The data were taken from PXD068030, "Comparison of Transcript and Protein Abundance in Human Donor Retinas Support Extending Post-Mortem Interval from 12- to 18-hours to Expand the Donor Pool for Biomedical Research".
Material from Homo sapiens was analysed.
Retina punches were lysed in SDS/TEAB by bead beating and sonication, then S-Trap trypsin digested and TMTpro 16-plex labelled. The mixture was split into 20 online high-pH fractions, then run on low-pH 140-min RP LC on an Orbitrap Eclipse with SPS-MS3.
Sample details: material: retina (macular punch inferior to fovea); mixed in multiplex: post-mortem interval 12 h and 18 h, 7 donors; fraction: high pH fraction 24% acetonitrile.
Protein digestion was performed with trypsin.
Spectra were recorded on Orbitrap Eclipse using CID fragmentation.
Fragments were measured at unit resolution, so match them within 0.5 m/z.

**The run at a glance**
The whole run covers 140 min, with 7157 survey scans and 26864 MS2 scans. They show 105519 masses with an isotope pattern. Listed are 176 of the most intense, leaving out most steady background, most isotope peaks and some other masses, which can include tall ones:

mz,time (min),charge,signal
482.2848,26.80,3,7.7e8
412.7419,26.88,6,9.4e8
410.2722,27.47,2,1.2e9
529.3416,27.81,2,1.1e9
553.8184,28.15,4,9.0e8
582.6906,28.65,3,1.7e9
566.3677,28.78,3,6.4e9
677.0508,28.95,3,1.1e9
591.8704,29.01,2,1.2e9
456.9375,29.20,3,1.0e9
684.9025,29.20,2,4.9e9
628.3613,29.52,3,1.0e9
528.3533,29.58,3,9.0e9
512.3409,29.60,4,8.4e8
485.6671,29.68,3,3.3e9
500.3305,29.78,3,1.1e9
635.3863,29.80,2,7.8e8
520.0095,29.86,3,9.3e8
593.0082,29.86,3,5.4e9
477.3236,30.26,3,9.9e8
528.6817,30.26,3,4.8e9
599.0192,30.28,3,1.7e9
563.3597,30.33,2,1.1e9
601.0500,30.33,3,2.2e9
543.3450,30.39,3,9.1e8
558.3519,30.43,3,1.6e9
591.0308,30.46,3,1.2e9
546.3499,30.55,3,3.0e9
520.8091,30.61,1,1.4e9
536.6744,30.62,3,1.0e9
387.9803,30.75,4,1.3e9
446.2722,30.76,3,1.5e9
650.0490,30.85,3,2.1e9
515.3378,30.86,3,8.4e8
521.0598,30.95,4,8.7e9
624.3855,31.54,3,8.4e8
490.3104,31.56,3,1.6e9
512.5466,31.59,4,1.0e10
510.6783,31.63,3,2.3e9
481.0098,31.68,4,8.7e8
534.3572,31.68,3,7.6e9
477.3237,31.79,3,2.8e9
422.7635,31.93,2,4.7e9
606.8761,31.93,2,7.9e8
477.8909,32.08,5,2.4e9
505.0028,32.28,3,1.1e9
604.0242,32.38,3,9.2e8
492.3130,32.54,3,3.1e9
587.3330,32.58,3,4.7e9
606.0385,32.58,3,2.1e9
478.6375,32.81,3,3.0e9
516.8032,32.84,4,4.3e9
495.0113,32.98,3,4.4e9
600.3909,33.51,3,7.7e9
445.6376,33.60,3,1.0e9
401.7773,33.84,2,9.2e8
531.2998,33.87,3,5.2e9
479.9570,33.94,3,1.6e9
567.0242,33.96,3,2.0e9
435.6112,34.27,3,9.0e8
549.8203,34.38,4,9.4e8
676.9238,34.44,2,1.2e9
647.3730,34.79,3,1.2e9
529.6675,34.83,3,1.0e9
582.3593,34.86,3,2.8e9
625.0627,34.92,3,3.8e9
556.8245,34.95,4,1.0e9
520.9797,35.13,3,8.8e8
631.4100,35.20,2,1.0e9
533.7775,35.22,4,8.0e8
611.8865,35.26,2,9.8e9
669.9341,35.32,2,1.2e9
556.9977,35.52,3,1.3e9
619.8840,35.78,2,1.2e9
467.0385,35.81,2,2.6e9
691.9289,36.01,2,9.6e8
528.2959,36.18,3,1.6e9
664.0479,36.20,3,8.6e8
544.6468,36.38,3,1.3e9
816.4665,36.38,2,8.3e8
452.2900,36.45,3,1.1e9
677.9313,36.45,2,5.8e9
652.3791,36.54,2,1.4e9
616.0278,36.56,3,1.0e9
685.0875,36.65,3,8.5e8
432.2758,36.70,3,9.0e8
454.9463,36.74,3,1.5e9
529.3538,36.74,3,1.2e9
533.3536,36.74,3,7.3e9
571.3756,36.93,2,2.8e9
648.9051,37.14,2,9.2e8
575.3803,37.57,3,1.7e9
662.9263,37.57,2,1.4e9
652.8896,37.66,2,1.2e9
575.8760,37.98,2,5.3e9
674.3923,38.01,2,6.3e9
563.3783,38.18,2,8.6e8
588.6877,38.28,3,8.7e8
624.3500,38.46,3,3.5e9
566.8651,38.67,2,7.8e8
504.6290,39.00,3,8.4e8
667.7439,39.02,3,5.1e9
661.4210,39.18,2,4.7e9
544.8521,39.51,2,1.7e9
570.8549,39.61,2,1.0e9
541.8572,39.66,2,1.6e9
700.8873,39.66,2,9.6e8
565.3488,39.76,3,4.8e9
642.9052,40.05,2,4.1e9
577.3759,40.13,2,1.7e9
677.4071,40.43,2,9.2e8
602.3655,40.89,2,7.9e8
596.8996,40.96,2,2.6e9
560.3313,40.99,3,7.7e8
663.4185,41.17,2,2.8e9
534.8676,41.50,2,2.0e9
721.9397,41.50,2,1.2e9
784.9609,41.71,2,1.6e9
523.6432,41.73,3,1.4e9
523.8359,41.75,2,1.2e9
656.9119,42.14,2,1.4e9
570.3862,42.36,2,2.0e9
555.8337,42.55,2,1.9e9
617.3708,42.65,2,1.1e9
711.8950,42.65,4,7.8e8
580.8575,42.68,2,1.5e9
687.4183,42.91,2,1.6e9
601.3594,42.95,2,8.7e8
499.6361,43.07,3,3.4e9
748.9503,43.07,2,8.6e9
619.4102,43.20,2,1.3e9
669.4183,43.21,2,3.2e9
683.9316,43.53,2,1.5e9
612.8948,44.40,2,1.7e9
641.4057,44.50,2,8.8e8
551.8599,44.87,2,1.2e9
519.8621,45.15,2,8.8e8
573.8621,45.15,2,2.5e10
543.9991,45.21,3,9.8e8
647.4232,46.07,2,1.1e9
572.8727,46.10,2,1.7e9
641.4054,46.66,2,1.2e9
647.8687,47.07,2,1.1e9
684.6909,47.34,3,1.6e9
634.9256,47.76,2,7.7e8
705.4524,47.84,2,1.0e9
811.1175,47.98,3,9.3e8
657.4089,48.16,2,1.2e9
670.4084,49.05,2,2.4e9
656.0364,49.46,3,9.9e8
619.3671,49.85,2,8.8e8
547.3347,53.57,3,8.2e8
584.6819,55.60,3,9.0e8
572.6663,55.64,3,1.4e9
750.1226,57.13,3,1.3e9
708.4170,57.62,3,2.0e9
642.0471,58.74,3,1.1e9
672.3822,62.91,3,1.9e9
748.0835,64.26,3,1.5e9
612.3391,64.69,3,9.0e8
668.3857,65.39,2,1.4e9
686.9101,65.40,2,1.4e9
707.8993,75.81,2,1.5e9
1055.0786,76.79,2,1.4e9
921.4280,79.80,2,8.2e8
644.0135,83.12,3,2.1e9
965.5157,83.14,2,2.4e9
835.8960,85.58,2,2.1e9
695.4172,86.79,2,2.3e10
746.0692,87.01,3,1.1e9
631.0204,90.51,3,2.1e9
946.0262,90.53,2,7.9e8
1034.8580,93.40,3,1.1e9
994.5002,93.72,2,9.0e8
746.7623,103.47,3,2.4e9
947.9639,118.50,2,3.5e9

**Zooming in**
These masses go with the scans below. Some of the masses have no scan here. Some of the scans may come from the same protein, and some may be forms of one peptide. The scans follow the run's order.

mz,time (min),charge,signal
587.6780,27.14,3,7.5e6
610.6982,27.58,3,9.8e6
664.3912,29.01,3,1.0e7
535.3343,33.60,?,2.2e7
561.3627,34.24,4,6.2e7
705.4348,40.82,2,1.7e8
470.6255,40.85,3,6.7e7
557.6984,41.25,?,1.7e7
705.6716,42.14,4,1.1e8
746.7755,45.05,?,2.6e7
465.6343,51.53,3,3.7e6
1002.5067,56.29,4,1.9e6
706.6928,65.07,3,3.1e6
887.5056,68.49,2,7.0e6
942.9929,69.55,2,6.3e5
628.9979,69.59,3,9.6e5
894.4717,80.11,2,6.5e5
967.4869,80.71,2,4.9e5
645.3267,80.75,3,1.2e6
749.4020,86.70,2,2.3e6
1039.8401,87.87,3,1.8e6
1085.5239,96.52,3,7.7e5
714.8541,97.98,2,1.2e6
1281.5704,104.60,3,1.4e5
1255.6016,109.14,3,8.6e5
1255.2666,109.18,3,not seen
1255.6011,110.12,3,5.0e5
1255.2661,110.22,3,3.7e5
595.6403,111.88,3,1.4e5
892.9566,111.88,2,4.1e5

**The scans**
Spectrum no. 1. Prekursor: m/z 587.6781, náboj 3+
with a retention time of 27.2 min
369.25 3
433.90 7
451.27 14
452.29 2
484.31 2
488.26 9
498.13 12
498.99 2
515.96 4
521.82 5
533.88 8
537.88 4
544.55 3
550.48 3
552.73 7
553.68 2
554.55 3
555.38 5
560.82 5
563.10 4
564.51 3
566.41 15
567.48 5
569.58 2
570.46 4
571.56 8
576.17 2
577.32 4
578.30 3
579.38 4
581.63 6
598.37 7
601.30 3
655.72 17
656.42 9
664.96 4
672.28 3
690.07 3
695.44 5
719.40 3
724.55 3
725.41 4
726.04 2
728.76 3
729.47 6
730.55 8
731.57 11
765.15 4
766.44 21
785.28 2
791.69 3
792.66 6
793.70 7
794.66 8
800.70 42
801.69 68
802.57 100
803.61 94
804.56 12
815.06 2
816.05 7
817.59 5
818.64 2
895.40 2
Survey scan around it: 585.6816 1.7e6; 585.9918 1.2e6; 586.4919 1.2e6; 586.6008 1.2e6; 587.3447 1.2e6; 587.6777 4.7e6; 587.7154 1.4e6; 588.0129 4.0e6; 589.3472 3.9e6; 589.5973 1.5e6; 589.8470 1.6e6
Sequence: (+304.21)-K(+304.21)EEAEDK(+304.21)
Match probability: 0.90
Source protein: Neurofilament heavy polypeptide (NEFH, P12036)
Interpreted peaks: 451.27 is y(1); 452.29 is y(1) M+1; 498.13 is b(3)++; 566.41 is y(2); 567.48 is y(2) M+1; 655.72 is b(6)++; 695.44 is y(3); 766.44 is y(4); 895.40 is y(5)

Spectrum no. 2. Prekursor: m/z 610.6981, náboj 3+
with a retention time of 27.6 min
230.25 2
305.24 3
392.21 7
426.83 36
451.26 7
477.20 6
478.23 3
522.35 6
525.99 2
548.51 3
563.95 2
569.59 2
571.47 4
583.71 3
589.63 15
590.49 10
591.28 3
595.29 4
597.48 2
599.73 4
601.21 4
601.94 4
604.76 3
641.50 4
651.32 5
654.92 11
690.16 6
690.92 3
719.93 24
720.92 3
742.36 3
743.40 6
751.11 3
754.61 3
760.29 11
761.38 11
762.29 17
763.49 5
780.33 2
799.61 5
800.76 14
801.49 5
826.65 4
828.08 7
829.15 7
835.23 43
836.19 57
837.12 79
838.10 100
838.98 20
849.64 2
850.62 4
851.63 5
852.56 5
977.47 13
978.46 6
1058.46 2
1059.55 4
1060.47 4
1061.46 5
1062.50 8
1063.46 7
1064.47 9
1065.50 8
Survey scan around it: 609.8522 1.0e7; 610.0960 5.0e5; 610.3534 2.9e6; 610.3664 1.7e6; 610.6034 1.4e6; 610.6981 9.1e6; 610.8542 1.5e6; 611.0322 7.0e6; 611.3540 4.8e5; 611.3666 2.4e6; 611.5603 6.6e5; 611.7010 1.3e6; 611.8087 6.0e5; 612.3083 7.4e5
Sequence: (+304.21)-SPEK(+304.21)EEAK(+304.21)
Match probability: 0.90
Source protein: Neurofilament heavy polypeptide (NEFH, P12036)
Interpreted peaks: 392.21 is b(1); 451.26 is y(1); 522.35 is y(2); 525.99 is b(4)++; 651.32 is y(3); 654.92 is b(6)++; 719.93 is y(7)++; 780.33 is y(4)

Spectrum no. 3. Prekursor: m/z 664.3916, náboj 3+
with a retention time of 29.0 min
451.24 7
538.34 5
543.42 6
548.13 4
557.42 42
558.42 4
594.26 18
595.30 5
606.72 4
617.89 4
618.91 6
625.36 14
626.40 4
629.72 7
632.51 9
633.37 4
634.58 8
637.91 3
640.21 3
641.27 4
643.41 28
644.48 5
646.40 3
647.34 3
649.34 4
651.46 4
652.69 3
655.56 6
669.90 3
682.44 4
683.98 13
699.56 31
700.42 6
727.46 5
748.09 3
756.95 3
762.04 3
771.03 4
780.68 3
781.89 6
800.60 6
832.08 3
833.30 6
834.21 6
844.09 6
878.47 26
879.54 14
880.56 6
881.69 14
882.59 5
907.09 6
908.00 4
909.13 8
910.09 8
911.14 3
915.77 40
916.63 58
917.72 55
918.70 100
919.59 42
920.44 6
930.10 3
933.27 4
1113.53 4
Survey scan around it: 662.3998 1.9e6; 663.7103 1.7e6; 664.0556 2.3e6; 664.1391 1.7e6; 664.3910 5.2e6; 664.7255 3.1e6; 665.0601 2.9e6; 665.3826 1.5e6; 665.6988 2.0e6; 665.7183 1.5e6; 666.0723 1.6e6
Sequence: (+304.21)-SSDSK(+304.21)PGVSSK(+304.21)
Match probability: 0.99
Source protein: FMR1-interacting protein NUFIP2 (NUFIP2, Q7Z417)
Interpreted peaks: 538.34 is y(2); 557.42 is b(5)++; 594.26 is b(3); 595.30 is b(3) M+1; 625.36 is y(3); 626.40 is y(3) M+1; 683.98 is b(8)++; 699.56 is y(8)++; 727.46 is b(9)++; 756.95 is y(9)++; 878.47 is y(6); 879.54 is y(6) M+1; 1113.53 is b(5)

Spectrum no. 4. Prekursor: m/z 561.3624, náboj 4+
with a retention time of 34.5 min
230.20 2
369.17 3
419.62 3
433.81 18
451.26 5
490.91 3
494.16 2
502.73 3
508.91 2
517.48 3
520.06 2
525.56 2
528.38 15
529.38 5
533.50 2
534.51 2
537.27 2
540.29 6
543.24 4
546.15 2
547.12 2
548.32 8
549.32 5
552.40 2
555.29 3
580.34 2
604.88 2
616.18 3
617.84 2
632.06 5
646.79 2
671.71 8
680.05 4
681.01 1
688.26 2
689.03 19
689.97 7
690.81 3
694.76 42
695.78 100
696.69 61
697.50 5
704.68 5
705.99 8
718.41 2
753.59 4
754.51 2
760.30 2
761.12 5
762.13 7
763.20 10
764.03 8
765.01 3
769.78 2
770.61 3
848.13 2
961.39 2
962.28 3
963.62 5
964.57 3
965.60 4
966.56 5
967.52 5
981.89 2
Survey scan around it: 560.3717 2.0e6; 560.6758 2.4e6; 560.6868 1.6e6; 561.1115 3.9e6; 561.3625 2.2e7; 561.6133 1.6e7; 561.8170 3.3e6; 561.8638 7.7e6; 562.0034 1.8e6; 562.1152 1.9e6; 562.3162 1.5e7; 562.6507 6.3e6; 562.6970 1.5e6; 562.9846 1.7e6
Sequence: (+304.21)-K(+304.21)EPAVEK(+304.21)PK(+304.21)
Match probability: 0.99
Source protein: Neurofilament heavy polypeptide (NEFH, P12036)
Interpreted peaks: 433.81 is b(2)++; 451.26 is y(1); 548.32 is y(2); 555.29 is y(4)++; 689.03 is y(7)++; 753.59 is y(8)++; 848.13 is b(7)++

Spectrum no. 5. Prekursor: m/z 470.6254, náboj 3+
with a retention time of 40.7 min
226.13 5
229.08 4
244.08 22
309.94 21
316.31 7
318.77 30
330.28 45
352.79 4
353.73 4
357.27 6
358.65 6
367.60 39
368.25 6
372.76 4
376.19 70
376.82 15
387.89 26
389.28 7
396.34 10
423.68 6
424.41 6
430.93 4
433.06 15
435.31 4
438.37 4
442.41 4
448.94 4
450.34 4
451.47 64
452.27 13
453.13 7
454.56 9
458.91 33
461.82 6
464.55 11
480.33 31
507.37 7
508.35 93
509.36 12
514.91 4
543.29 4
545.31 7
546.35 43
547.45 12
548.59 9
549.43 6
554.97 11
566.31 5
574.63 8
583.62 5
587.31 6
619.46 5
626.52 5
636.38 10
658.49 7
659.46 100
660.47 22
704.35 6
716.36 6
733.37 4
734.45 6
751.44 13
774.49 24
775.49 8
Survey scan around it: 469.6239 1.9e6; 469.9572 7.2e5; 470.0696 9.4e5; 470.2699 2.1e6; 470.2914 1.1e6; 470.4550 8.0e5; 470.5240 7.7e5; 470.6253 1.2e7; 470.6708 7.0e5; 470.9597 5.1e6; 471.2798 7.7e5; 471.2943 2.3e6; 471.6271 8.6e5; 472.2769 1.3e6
Sequence: (+304.21)-QLIDQGK(+304.21)
Match probability: 0.99
Source protein: Phosphopentomutase (PGM2, Q96G03)
Interpreted peaks: 318.77 is y(3)++; 330.28 is b(3)++; 376.19 is y(4)++; 387.89 is b(4)++; 433.06 is y(5)++; 451.47 is y(1); 480.33 is b(6)++; 508.35 is y(2); 509.36 is y(2) M+1; 546.35 is b(2); 547.45 is b(2) M+1; 636.38 is y(3); 659.46 is b(3); 660.47 is b(3) M+1; 751.44 is y(4); 774.49 is b(4); 775.49 is b(4) M+1

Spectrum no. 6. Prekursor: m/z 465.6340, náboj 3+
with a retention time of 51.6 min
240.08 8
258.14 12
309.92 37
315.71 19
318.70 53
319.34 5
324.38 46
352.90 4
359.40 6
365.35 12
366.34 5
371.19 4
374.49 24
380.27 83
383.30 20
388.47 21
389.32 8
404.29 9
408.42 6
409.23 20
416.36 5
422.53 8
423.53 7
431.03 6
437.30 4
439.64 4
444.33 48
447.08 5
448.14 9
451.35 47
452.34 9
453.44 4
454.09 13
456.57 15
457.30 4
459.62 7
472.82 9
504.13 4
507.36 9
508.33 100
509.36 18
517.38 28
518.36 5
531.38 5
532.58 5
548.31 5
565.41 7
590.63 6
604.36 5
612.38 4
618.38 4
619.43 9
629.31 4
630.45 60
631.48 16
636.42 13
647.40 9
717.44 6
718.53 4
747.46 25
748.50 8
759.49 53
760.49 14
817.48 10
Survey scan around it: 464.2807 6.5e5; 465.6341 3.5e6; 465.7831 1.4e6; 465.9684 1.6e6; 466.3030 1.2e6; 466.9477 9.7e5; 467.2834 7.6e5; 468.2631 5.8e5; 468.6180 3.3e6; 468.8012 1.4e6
Sequence: (+304.21)-VLLEQGK(+304.21)
Match probability: 0.99
Source protein: Citrate synthase, mitochondrial (CS, O75390)
Interpreted peaks: 318.70 is y(3)++; 380.27 is b(4)++; 383.30 is y(4)++; 404.29 is b(1); 444.33 is b(5)++; 451.35 is y(1); 452.34 is y(1) M+1; 472.82 is b(6)++; 508.33 is y(2); 509.36 is y(2) M+1; 517.38 is b(2); 518.36 is b(2) M+1; 618.38 is y(3)-H2O; 619.43 is y(3)-NH3; 630.45 is b(3); 631.48 is b(3) M+1; 636.42 is y(3); 747.46 is y(4)-H2O; 748.50 is y(4)-H2O M+1; 759.49 is b(4); 760.49 is b(4) M+1

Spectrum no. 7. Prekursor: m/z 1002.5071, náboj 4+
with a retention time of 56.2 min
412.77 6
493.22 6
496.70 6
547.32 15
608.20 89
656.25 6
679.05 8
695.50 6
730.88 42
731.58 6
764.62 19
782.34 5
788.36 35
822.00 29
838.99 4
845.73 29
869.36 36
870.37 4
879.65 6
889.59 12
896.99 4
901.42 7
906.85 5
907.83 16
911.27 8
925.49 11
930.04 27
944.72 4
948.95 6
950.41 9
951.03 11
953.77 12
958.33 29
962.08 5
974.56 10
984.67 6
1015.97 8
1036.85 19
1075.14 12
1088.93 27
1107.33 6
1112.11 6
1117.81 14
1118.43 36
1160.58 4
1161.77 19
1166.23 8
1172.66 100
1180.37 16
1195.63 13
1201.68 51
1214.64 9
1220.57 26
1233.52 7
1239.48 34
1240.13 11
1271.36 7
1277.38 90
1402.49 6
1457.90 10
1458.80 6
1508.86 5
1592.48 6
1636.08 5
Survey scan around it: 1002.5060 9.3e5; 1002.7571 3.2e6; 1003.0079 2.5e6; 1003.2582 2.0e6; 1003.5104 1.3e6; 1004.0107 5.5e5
Sequence: (+304.21)-K(+304.21)SPATPQAK(+304.21)PDGVTATAADEEEDEYSGGLC(+57.02)
Match probability: 0.99
Source protein: Gamma-soluble NSF attachment protein (NAPG, Q99747)
Interpreted peaks: 412.77 is b(2)++; 493.22 is y(5); 547.32 is b(5)++; 656.25 is y(6); 695.50 is b(8)++; 788.36 is b(15)+++; 822.00 is b(16)+++; 845.73 is b(17)+++; 869.36 is b(18)+++; 907.83 is b(19)+++; 974.56 is b(4)-H2O; 1036.85 is b(22)+++; 1075.14 is b(23)+++; 1201.68 is b(26)+++; 1220.57 is b(27)+++; 1239.48 is b(28)+++; 1277.38 is b(29)+++; 1402.49 is y(12); 1457.90 is y(25)++; 1592.48 is y(28)++; 1636.08 is y(29)++

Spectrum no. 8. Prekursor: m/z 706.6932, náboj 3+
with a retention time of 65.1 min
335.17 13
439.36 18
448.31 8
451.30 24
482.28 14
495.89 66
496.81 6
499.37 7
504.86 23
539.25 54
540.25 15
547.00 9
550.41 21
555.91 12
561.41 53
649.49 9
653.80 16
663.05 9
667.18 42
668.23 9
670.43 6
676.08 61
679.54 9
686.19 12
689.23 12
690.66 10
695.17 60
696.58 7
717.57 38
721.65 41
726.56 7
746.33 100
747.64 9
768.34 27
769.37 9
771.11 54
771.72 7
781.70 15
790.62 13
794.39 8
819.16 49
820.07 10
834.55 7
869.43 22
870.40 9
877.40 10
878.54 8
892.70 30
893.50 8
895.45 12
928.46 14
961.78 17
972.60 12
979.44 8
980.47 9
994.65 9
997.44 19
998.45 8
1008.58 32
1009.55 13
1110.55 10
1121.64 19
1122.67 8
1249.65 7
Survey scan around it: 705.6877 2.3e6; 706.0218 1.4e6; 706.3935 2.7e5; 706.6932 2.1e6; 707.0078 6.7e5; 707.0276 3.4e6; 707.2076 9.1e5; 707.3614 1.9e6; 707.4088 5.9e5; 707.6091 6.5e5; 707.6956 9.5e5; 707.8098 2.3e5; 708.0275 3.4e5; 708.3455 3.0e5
Sequence: (+304.21)-M(+15.99)NDLTIIQTTQGFC(+57.02)R
Match probability: 0.99
Source protein: Phosphopentomutase (PGM2, Q96G03)
Interpreted peaks: 335.17 is y(2); 448.31 is b(5)++; 482.28 is y(3); 499.37 is y(8)++; 539.25 is y(4); 540.25 is y(4) M+1; 555.91 is y(9)++; 561.41 is b(7)++; 663.05 is y(11)++; 667.18 is y(5); 668.23 is y(5) M+1; 676.08 is b(9)++; 717.57 is b(10)-H2O++; 726.56 is b(10)++; 768.34 is y(6); 769.37 is y(6) M+1; 790.62 is b(11)++; 794.39 is b(4); 819.16 is b(12)++; 869.43 is y(7); 870.40 is y(7) M+1; 877.40 is b(5)-H2O; 892.70 is b(13)++; 895.45 is b(5); 972.60 is b(14)++; 979.44 is y(8)-H2O; 980.47 is y(8)-NH3 or a(6); 997.44 is y(8); 998.45 is y(8) M+1; 1008.58 is b(6); 1009.55 is b(6) M+1; 1110.55 is y(9); 1121.64 is b(7); 1122.67 is b(7) M+1; 1249.65 is b(8)

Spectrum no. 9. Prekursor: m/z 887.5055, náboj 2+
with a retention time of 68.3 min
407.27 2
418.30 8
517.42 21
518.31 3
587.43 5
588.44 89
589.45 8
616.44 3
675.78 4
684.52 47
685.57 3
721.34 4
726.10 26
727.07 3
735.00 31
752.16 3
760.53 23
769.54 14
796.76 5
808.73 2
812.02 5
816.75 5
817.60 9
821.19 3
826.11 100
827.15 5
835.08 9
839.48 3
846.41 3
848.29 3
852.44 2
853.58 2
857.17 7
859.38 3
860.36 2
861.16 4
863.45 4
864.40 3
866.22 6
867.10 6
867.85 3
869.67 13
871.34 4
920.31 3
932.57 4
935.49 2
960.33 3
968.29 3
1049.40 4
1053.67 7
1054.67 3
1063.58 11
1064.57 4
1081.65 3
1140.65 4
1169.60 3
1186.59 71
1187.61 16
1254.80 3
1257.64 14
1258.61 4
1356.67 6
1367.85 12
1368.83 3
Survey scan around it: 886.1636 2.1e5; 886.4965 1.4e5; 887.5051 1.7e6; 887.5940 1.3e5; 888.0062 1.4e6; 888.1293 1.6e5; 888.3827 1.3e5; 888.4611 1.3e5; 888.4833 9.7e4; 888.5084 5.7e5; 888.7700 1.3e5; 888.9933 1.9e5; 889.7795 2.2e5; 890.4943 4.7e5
Sequence: (+304.21)-IVAPPGGR(+0.98)SNITSLS
Match probability: 0.60
Close rivals: (+304.21)-IVAPPGGRSN(+0.98)ITSLS (confidence 0.10)
The site of the modification is ambiguous.
Source protein: Dihydropyrimidinase-related protein 3 (DPYSL3, Q14195), if the peptide is right
Interpreted peaks, assuming the first: 407.27 is y(4); 418.30 is b(1); 517.42 is b(2); 518.31 is b(2) M+1; 588.44 is b(3); 589.45 is b(3) M+1; 616.44 is y(6)-H2O; 684.52 is b(11)++; 721.34 is y(7); 726.10 is b(12)-H2O++; 735.00 is b(12)++; 769.54 is b(13)-H2O++; 826.11 is b(14)-H2O++; 835.08 is b(14)++; 839.48 is b(6); 935.49 is y(9); 1053.67 is b(8); 1054.67 is b(8) M+1; 1140.65 is b(9); 1169.60 is y(12)-NH3; 1186.59 is y(12); 1187.61 is y(12) M+1; 1254.80 is b(10); 1257.64 is y(13); 1258.61 is y(13) M+1; 1356.67 is y(14); 1367.85 is b(11); 1368.83 is b(11) M+1

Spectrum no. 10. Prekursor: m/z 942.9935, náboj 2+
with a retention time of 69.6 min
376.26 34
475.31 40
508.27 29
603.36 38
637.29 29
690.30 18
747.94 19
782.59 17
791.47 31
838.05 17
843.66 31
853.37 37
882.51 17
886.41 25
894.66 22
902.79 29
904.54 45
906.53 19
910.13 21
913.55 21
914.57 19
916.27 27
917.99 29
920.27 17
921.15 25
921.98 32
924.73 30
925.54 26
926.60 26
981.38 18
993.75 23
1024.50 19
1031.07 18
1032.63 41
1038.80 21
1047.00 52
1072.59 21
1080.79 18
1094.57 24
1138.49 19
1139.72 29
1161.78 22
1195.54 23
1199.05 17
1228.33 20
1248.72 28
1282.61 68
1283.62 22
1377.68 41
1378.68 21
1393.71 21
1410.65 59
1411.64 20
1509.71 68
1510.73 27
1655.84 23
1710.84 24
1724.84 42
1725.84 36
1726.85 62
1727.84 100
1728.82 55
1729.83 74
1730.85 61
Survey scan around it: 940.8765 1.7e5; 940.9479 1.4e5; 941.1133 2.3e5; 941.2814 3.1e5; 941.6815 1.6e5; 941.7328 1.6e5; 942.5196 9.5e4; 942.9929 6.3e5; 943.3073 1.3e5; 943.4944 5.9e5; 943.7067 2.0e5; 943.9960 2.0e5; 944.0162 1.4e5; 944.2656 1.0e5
Sequence: (+304.21)-AVQSTLQSEEWFR
Match probability: 0.99
Source protein: Neurofilament heavy polypeptide (NEFH, P12036)
Interpreted peaks: 376.26 is b(1); 475.31 is b(2); 508.27 is y(3); 603.36 is b(3); 637.29 is y(4); 690.30 is b(4); 791.47 is b(5); 853.37 is y(6); 904.54 is b(6); 981.38 is y(7); 1032.63 is b(7); 1094.57 is y(8); 1195.54 is y(9); 1248.72 is b(9); 1282.61 is y(10); 1283.62 is y(10) M+1; 1377.68 is b(10); 1378.68 is b(10) M+1; 1393.71 is y(11)-NH3; 1410.65 is y(11); 1411.64 is y(11) M+1; 1509.71 is y(12); 1510.73 is y(12) M+1; 1710.84 is b(12)

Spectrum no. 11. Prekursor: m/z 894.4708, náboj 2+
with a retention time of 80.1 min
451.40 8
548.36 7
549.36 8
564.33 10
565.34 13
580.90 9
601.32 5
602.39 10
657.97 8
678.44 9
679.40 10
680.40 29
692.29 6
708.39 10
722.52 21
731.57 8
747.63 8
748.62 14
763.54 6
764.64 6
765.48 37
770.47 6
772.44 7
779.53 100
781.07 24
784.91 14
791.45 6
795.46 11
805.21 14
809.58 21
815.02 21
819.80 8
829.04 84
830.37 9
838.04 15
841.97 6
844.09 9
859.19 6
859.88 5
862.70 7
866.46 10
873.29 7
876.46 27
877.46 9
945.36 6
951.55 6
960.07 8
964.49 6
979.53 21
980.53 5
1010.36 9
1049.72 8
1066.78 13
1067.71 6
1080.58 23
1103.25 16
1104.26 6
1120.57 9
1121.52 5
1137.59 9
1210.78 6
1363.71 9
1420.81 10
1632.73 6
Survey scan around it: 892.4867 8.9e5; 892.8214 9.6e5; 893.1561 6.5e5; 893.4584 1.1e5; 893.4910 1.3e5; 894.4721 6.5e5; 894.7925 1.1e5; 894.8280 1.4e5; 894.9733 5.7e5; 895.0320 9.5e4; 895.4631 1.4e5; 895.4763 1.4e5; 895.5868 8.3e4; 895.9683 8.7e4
Sequence: (+304.21)-MLEMGITGPEGHVL
Match probability: 0.99
Source protein: Dihydropyrimidinase-related protein 3 (DPYSL3, Q14195)
Interpreted peaks: 549.36 is b(2); 678.44 is b(3); 708.39 is y(7); 779.53 is b(12)++; 809.58 is b(4) or y(8); 829.04 is b(13)++; 866.46 is b(5); 951.55 is a(6); 979.53 is b(6) or y(10); 1080.58 is b(7); 1137.59 is b(8); 1363.71 is b(10); 1420.81 is b(11)

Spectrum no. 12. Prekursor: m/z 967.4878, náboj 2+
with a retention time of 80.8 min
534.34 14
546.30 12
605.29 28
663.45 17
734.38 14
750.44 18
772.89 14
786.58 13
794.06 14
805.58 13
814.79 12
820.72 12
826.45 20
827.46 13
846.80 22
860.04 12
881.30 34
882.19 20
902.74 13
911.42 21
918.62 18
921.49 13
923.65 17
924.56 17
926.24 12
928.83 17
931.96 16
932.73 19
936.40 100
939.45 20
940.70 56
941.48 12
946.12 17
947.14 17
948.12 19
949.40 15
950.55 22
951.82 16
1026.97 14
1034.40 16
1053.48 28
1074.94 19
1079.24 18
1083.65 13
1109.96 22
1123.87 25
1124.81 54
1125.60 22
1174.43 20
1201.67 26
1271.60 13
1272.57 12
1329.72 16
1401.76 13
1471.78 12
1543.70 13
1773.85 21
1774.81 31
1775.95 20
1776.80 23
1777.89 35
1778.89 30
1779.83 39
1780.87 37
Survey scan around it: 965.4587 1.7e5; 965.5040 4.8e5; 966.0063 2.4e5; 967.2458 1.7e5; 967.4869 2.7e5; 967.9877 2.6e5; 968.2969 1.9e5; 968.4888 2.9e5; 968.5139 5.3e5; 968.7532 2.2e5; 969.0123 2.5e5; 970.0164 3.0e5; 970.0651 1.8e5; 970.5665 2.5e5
Sequence: (+304.21)-SAAEYNIFEGMELR
Match probability: 0.99
Source protein: Dihydropyrimidinase-related protein 3 (DPYSL3, Q14195)
Interpreted peaks: 534.34 is b(3); 605.29 is y(5); 663.45 is b(4); 734.38 is y(6); 826.45 is b(5); 827.46 is b(5) M+1; 881.30 is y(7); 882.19 is y(7) M+1; 940.70 is b(6); 1053.48 is b(7); 1271.60 is y(10); 1272.57 is y(10) M+1; 1329.72 is b(9); 1471.78 is y(12)

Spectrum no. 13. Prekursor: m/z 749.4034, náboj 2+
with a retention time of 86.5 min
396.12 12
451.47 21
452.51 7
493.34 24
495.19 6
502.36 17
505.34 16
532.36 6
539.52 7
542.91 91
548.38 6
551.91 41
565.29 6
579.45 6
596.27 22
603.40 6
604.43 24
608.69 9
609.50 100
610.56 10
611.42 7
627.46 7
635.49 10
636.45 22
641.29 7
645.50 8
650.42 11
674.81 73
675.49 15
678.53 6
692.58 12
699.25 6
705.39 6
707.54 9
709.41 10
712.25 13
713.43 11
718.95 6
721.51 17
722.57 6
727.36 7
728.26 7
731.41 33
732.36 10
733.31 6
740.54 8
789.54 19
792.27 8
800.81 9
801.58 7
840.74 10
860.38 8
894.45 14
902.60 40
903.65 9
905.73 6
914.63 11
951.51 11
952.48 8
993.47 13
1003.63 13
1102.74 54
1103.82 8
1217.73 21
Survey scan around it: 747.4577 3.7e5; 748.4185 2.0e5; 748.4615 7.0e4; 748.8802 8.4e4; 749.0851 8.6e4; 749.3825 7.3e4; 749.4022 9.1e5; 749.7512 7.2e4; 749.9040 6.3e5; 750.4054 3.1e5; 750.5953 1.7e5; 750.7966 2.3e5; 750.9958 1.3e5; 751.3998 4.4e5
Sequence: (+304.21)-TVVGQITVDMM
Match probability: 0.99
Source protein: Citrate synthase, mitochondrial (CS, O75390)
Interpreted peaks: 396.12 is y(3); 495.19 is y(4); 505.34 is b(2); 596.27 is y(5); 604.43 is b(3); 709.41 is y(6); 740.54 is parent-H2O++; 789.54 is b(5); 894.45 is y(8); 902.60 is b(6); 903.65 is b(6) M+1; 993.47 is y(9); 1003.63 is b(7); 1102.74 is b(8); 1103.82 is b(8) M+1; 1217.73 is b(9)

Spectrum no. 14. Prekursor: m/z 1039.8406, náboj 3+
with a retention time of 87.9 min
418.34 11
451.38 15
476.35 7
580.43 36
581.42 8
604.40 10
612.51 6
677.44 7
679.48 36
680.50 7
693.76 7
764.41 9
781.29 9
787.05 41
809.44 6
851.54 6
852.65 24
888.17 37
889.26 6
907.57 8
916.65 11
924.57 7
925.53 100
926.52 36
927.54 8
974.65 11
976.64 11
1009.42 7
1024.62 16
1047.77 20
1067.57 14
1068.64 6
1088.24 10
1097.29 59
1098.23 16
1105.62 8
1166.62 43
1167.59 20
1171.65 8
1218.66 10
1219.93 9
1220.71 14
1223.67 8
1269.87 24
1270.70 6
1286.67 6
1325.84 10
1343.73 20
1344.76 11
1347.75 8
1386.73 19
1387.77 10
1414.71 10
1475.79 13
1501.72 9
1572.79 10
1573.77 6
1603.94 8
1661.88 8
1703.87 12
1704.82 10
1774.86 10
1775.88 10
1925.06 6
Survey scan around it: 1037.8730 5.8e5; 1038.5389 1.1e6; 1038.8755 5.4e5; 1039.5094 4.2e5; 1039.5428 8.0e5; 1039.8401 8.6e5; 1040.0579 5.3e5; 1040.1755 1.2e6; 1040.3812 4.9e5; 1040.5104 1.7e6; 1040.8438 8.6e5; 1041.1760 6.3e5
Sequence: (+304.21)-IMQSSSEVGYDAMAGDFVN(+0.98)MVEK(+304.21)
Match probability: 0.95
Source protein: 60 kDa heat shock protein, mitochondrial (HSPD1, P10809)
Interpreted peaks: 418.34 is b(1); 451.38 is y(1); 580.43 is y(2); 581.42 is y(2) M+1; 612.51 is b(9)++; 677.44 is b(3); 679.48 is y(3); 680.50 is y(3) M+1; 764.41 is b(4) or y(11)-H2O++; 787.05 is b(12)++; 851.54 is b(5); 852.65 is b(13)++; 888.17 is b(14)++; 916.65 is b(15)++; 925.53 is y(5); 926.52 is y(5) M+1; 976.64 is y(15)++; 1024.62 is y(6); 1047.77 is b(17)++; 1067.57 is b(7); 1068.64 is b(7) M+1; 1088.24 is b(18)-H2O++; 1097.29 is b(18)++; 1166.62 is b(8); 1167.59 is b(8) M+1; 1171.65 is y(7); 1219.93 is b(20)++; 1223.67 is b(9); 1269.87 is b(21)++; 1286.67 is y(8); 1343.73 is y(9); 1344.76 is y(9) M+1; 1386.73 is b(10); 1387.77 is b(10) M+1; 1414.71 is y(10); 1501.72 is b(11); 1572.79 is b(12); 1573.77 is b(12) M+1; 1703.87 is b(13); 1704.82 is b(13) M+1; 1774.86 is b(14); 1775.88 is b(14) M+1

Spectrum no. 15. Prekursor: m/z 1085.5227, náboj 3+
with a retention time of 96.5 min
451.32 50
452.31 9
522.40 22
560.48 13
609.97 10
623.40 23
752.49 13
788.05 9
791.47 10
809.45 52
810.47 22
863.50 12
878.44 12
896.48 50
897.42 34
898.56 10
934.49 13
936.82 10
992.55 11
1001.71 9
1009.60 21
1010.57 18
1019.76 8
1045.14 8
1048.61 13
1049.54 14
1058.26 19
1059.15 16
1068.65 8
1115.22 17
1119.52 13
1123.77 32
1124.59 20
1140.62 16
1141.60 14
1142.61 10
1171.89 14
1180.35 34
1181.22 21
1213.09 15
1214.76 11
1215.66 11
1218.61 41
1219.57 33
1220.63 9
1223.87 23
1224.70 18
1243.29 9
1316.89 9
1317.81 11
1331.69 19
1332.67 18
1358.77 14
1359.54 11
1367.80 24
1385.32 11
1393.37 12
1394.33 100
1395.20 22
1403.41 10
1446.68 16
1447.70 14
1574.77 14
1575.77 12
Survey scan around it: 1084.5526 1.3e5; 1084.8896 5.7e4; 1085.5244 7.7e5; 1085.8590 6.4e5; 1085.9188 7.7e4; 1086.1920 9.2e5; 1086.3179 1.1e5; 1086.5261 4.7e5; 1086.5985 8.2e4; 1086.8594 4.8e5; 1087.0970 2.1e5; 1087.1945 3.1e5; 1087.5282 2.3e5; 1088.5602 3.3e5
Sequence: unknown

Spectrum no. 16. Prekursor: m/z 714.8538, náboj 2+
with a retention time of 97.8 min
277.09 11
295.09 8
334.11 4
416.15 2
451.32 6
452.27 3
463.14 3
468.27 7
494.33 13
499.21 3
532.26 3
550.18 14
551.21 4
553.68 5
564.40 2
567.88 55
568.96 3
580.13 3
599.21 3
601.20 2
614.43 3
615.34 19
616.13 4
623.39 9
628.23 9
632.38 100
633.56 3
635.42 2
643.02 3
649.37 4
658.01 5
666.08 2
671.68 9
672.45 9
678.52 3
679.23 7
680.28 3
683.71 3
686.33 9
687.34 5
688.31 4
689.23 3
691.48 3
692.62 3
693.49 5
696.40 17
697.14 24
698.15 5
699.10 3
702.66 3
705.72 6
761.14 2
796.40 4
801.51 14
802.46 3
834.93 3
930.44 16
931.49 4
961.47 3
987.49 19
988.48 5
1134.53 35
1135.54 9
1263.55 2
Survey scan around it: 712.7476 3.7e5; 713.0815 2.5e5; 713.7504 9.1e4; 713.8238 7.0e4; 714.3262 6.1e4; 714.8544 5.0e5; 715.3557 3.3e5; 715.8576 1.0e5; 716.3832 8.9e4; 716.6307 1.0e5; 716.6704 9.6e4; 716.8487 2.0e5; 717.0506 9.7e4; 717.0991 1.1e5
Sequence: (+304.21)-YFVSEGFEF
Match probability: 0.99
Source protein: Aspartate aminotransferase, cytoplasmic (GOT1, P17174)
Interpreted peaks: 277.09 is y(2)-H2O; 295.09 is y(2); 468.27 is b(1); 499.21 is y(4); 615.34 is b(2); 628.23 is y(5); 686.33 is a(3); 696.40 is b(3)-H2O; 796.40 is y(7)-H2O; 801.51 is b(4); 802.46 is b(4) M+1; 930.44 is b(5); 931.49 is b(5) M+1; 961.47 is y(8); 987.49 is b(6); 988.48 is b(6) M+1; 1134.53 is b(7); 1135.54 is b(7) M+1; 1263.55 is b(8)

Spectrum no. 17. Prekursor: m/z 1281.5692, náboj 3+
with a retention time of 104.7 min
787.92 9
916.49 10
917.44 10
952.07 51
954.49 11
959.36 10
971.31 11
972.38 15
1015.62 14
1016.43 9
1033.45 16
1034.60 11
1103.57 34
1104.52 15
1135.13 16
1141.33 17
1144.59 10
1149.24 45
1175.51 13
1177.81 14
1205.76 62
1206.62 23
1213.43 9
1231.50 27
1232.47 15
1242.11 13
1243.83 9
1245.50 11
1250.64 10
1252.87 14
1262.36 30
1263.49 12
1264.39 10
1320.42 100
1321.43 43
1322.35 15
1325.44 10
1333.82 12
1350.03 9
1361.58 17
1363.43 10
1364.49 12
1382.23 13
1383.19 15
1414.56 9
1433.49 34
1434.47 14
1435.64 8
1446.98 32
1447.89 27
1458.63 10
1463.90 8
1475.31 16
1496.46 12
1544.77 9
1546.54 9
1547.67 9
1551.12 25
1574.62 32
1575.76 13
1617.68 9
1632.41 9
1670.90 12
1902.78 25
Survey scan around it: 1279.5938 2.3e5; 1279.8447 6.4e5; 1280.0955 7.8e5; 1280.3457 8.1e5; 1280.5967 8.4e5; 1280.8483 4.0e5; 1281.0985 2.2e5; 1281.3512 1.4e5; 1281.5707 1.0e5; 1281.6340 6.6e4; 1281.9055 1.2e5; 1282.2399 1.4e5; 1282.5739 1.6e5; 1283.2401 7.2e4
Sequence: (+304.21)-AGAPDEAVC(+57.02)GENVSQIYC(+57.02)ALLGC(+57.02)MDDYTTDSR
Match probability: 0.90
Source protein: Tubulin-specific chaperone D (TBCD, Q9BTW9)
Interpreted peaks: 916.49 is b(7); 952.07 is b(16)++; 971.31 is y(16)++; 972.38 is y(8); 1015.62 is b(8); 1016.43 is b(8) M+1; 1033.45 is b(17)++; 1103.57 is y(9); 1104.52 is y(9) M+1; 1135.13 is y(19)++; 1149.24 is b(19)++; 1175.51 is b(9); 1205.76 is b(20)++; 1262.36 is b(21)++; 1320.42 is y(11); 1321.43 is y(11) M+1; 1361.58 is b(11); 1414.56 is y(24)++; 1433.49 is y(12); 1434.47 is y(12) M+1; 1458.63 is b(12)-NH3; 1463.90 is y(25)++; 1546.54 is y(13); 1547.67 is y(13) M+1; 1551.12 is b(26)++; 1574.62 is b(13); 1575.76 is b(13) M+1; 1617.68 is y(14); 1902.78 is b(16)

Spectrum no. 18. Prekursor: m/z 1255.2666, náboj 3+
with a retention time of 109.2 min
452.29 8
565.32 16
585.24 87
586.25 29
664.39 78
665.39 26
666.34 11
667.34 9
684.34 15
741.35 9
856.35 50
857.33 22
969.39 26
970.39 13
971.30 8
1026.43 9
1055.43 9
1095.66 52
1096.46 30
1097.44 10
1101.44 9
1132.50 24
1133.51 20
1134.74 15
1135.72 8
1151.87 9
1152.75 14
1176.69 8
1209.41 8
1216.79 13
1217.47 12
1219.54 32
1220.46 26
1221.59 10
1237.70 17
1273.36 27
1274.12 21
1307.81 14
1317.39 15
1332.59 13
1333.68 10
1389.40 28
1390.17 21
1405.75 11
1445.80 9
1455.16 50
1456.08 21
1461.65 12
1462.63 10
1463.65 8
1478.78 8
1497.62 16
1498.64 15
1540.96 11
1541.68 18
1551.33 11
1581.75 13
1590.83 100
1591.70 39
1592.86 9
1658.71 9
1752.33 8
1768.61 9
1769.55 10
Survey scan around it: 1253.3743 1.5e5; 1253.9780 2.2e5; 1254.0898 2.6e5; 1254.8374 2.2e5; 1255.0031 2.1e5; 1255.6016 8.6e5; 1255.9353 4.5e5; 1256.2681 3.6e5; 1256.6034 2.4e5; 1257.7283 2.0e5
Sequence: (+304.21)-FLVPDM(+15.99)MDDIC(+57.02)QEQFLELSYLN(+0.98)GVPEPSR
Match probability: 0.45
Close rivals: (+304.21)-FLVPDMM(+15.99)DDIC(+57.02)QEQFLELSYLN(+0.98)GVPEPSR (confidence 0.40)
The site of the modification is ambiguous.
Source protein: KH domain-containing, RNA-binding, signal transduction-associated protein 1 (KHDRBS1, Q07666)
Interpreted peaks, assuming the first: 452.29 is b(1); 565.32 is b(2); 585.24 is y(5); 586.25 is y(5) M+1; 664.39 is b(3); 665.39 is b(3) M+1; 684.34 is y(6); 741.35 is y(7); 856.35 is y(8); 857.33 is y(8) M+1; 969.39 is y(9); 970.39 is y(9) M+1; 1095.66 is b(15)++; 1132.50 is y(10); 1133.51 is y(10) M+1; 1151.87 is b(16)++; 1216.79 is b(17)++; 1219.54 is y(11); 1220.46 is y(11) M+1; 1273.36 is b(18)++; 1307.81 is b(19)-H2O++; 1332.59 is y(12); 1333.68 is y(12) M+1; 1445.80 is b(21)-H2O++; 1455.16 is b(21)++; 1461.65 is y(13); 1462.63 is y(13) M+1; 1497.62 is b(10); 1498.64 is b(10) M+1; 1540.96 is b(23)++; 1541.68 is y(26)-H2O++

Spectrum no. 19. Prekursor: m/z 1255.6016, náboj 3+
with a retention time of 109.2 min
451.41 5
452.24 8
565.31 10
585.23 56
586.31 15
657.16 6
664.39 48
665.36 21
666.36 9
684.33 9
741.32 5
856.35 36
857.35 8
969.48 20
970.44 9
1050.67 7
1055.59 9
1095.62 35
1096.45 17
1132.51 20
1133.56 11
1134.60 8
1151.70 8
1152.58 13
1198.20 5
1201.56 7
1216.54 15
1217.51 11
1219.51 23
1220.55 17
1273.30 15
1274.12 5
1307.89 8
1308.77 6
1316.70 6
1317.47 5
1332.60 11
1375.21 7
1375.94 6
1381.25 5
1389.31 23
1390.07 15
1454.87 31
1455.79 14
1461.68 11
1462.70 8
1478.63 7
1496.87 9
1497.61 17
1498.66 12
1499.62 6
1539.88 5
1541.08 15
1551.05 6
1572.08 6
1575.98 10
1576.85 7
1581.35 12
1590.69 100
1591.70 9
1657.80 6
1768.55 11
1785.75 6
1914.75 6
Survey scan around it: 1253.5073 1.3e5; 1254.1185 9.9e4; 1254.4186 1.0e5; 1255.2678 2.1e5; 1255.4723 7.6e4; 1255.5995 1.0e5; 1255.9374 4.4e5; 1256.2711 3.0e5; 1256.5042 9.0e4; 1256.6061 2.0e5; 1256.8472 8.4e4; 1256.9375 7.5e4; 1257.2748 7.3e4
Sequence: (+304.21)-FLVPDMM(+15.99)DDIC(+57.02)QEQFLELSYLN(+0.98)GVPEPSR at M+1
Match probability: 0.90
Source protein: KH domain-containing, RNA-binding, signal transduction-associated protein 1 (KHDRBS1, Q07666)
Interpreted peaks: 452.24 is b(1); 565.31 is b(2); 585.23 is y(5); 586.31 is y(5) M+1; 664.39 is b(3); 665.36 is b(3) M+1; 684.33 is y(6); 741.32 is y(7); 856.35 is y(8); 857.35 is y(8) M+1; 969.48 is y(9); 970.44 is y(9) M+1; 1095.62 is b(15)++; 1132.51 is y(10); 1133.56 is y(10) M+1; 1201.56 is y(11)-H2O; 1216.54 is b(17)++; 1219.51 is y(11); 1220.55 is y(11) M+1; 1273.30 is b(18)++; 1316.70 is b(19)++; 1332.60 is y(12); 1389.31 is b(20)-H2O++; 1454.87 is b(21)++; 1461.68 is y(13); 1462.70 is y(13) M+1; 1497.61 is b(10); 1498.66 is b(10) M+1; 1541.08 is b(23)++; 1581.35 is b(24)-H2O++; 1590.69 is b(24)++; 1657.80 is b(11); 1785.75 is b(12); 1914.75 is b(13)

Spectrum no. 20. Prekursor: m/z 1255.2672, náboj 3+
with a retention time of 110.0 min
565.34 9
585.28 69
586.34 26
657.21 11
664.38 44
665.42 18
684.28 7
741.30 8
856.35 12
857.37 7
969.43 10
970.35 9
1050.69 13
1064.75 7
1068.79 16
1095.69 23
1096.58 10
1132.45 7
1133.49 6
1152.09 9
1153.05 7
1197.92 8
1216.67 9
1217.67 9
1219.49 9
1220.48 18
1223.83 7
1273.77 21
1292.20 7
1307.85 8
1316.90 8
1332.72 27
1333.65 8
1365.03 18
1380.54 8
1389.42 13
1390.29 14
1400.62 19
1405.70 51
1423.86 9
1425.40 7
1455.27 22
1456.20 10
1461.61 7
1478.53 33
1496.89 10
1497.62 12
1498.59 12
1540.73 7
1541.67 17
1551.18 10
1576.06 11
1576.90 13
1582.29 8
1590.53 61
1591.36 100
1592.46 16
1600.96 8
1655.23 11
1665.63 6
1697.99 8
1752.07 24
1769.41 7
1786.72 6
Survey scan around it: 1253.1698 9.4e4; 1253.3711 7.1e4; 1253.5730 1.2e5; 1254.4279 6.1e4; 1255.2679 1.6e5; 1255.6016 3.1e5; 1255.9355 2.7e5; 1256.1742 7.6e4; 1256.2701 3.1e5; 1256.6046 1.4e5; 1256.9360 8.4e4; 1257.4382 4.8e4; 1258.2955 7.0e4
Sequence: (+304.21)-FLVPDM(+15.99)MDDIC(+57.02)QEQFLELSYLN(+0.98)GVPEPSR
Match probability: 0.45
Close rivals: (+304.21)-FLVPDMM(+15.99)DDIC(+57.02)QEQFLELSYLN(+0.98)GVPEPSR (confidence 0.40)
The site of the modification is ambiguous.
Source protein: KH domain-containing, RNA-binding, signal transduction-associated protein 1 (KHDRBS1, Q07666)
Interpreted peaks, assuming the first: 565.34 is b(2); 585.28 is y(5); 586.34 is y(5) M+1; 664.38 is b(3); 665.42 is b(3) M+1; 684.28 is y(6); 741.30 is y(7); 856.35 is y(8); 857.37 is y(8) M+1; 969.43 is y(9); 1095.69 is b(15)++; 1132.45 is y(10); 1133.49 is y(10) M+1; 1152.09 is b(16)++; 1216.67 is b(17)++; 1219.49 is y(11); 1307.85 is b(19)-H2O++; 1316.90 is b(19)++; 1332.72 is y(12); 1333.65 is y(12) M+1; 1461.61 is y(13); 1497.62 is b(10); 1498.59 is b(10) M+1; 1540.73 is b(23)++; 1541.67 is y(26)-H2O++; 1590.53 is b(24)++; 1591.36 is y(27)-H2O++; 1752.07 is b(27)++

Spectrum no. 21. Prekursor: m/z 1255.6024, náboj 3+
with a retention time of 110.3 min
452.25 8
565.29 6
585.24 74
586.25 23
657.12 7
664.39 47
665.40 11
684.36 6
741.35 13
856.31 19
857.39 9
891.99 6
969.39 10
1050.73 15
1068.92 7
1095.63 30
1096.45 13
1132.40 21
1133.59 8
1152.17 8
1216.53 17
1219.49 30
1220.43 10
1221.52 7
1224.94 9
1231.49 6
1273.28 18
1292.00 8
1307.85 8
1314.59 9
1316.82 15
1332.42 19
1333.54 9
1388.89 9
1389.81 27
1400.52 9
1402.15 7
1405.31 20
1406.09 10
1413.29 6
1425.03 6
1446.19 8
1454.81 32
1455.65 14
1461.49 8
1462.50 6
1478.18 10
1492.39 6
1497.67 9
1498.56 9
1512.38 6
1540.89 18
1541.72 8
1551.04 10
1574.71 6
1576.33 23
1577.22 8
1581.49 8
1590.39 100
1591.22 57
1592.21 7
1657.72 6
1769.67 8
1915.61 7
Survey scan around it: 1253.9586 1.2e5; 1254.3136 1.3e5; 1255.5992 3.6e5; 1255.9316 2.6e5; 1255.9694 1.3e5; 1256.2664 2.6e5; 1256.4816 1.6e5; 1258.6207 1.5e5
Sequence: (+304.21)-FLVPDM(+15.99)MDDIC(+57.02)QEQFLELSYLN(+0.98)GVPEPSR at M+1
Match probability: 0.90
Source protein: KH domain-containing, RNA-binding, signal transduction-associated protein 1 (KHDRBS1, Q07666)
Interpreted peaks: 452.25 is b(1); 565.29 is b(2); 585.24 is y(5); 586.25 is y(5) M+1; 664.39 is b(3); 665.40 is b(3) M+1; 684.36 is y(6); 741.35 is y(7); 856.31 is y(8); 857.39 is y(8) M+1; 969.39 is y(9); 1095.63 is b(15)++; 1132.40 is y(10); 1133.59 is y(10) M+1; 1152.17 is b(16)++; 1216.53 is b(17)++; 1219.49 is y(11); 1220.43 is y(11) M+1; 1273.28 is b(18)++; 1314.59 is y(12)-H2O; 1316.82 is b(19)++; 1454.81 is b(21)++; 1461.49 is y(13); 1462.50 is y(13) M+1; 1497.67 is b(10); 1498.56 is b(10) M+1; 1512.38 is b(22)++; 1540.89 is b(23)++; 1551.04 is y(26)++; 1574.71 is y(14); 1590.39 is b(24)++; 1657.72 is b(11)

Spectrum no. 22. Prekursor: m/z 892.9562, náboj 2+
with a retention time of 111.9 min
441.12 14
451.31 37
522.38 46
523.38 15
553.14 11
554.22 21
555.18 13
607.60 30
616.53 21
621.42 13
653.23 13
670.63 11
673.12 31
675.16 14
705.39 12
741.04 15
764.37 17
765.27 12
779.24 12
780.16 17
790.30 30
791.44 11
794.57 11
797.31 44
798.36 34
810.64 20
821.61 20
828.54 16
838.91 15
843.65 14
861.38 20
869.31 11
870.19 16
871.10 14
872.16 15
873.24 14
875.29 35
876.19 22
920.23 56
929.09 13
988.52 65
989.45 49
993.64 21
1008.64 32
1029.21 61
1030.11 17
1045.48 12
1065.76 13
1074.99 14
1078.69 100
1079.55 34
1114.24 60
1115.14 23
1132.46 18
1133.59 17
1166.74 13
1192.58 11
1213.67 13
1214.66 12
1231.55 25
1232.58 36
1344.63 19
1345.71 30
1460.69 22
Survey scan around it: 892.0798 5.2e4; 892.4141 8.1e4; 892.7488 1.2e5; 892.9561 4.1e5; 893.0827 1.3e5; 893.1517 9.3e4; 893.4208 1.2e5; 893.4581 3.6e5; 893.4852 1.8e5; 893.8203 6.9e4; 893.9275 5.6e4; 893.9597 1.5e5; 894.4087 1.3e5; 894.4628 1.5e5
Sequence: (+304.21)-ALADDVVGSVLDC(+57.02)F
Match probability: 0.99
Source protein: Tubulin-specific chaperone D (TBCD, Q9BTW9)
Interpreted peaks: 441.12 is y(3); 554.22 is y(4); 653.23 is y(5); 790.30 is b(5); 791.44 is b(5) M+1; 797.31 is y(7); 861.38 is a(6); 988.52 is b(7); 989.45 is b(7) M+1; 1045.48 is b(8); 1132.46 is b(9); 1213.67 is b(10)-H2O; 1231.55 is b(10); 1344.63 is b(11)

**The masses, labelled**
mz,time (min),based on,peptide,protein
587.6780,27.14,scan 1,(+304.21)-K(+304.21)EEAEDK(+304.21),NEFH
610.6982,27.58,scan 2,(+304.21)-SPEK(+304.21)EEAK(+304.21),NEFH
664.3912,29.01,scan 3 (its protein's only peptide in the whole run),(+304.21)-SSDSK(+304.21)PGVSSK(+304.21),NUFIP2 (rests on one peptide)
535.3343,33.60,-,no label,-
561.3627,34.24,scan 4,(+304.21)-K(+304.21)EPAVEK(+304.21)PK(+304.21),NEFH
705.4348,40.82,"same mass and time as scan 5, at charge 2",(+304.21)-QLIDQGK(+304.21),PGM2
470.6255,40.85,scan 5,(+304.21)-QLIDQGK(+304.21),PGM2
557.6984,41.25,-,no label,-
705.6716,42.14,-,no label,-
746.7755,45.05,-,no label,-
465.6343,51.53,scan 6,(+304.21)-VLLEQGK(+304.21),CS
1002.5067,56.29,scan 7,(+304.21)-K(+304.21)SPATPQAK(+304.21)PDGVTATAADEEEDEYSGGLC(+57.02),NAPG
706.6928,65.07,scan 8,(+304.21)-M(+15.99)NDLTIIQTTQGFC(+57.02)R,PGM2
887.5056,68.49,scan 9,(+304.21)-IVAPPGGR(+0.98)SNITSLS (uncertain),"DPYSL3, if the peptide is right"
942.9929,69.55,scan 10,(+304.21)-AVQSTLQSEEWFR,NEFH
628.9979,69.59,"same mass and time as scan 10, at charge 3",(+304.21)-AVQSTLQSEEWFR,NEFH
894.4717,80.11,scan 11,(+304.21)-MLEMGITGPEGHVL,DPYSL3
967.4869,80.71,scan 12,(+304.21)-SAAEYNIFEGMELR,DPYSL3
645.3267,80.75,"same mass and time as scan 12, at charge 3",(+304.21)-SAAEYNIFEGMELR,DPYSL3
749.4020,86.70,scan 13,(+304.21)-TVVGQITVDMM,CS
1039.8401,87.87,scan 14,(+304.21)-IMQSSSEVGYDAMAGDFVN(+0.98)MVEK(+304.21),HSPD1
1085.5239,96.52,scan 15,no label,-
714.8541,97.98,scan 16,(+304.21)-YFVSEGFEF,GOT1
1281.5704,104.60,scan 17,(+304.21)-AGAPDEAVC(+57.02)GENVSQIYC(+57.02)ALLGC(+57.02)MDDYTTDSR,TBCD
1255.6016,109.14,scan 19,(+304.21)-FLVPDMM(+15.99)DDIC(+57.02)QEQFLELSYLN(+0.98)GVPEPSR at M+1,KHDRBS1
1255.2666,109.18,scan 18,(+304.21)-FLVPDM(+15.99)MDDIC(+57.02)QEQFLELSYLN(+0.98)GVPEPSR (site uncertain),KHDRBS1
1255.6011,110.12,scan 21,(+304.21)-FLVPDM(+15.99)MDDIC(+57.02)QEQFLELSYLN(+0.98)GVPEPSR at M+1,KHDRBS1
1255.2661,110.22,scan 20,(+304.21)-FLVPDM(+15.99)MDDIC(+57.02)QEQFLELSYLN(+0.98)GVPEPSR (site uncertain),KHDRBS1
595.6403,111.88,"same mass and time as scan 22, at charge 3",(+304.21)-ALADDVVGSVLDC(+57.02)F,TBCD
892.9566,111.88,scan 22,(+304.21)-ALADDVVGSVLDC(+57.02)F,TBCD

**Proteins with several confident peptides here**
- Scans 1, 2, 4 and 10: 4 peptides of Neurofilament heavy polypeptide (NEFH, P12036). These scans cover residues 282-294, 532-539, 878-886 and 894-900 of its 1020 residues.
- Scans 5 and 8: 2 peptides of Phosphopentomutase (PGM2, Q96G03). These scans cover residues 73-87 and 411-417 of its 612 residues.
- Scans 6 and 13: 2 peptides of Citrate synthase, mitochondrial (CS, O75390). These scans cover residues 58-68 and 387-393 of its 466 residues.
- Scans 11 and 12: 2 peptides of Dihydropyrimidinase-related protein 3 (DPYSL3, Q14195). These scans cover residues 212-225 and 427-440 of its 570 residues. Scan 9 may belong here too.
- Scans 17 and 22: 2 peptides of Tubulin-specific chaperone D (TBCD, Q9BTW9). These scans cover residues 394-407 and 833-864 of its 1192 residues.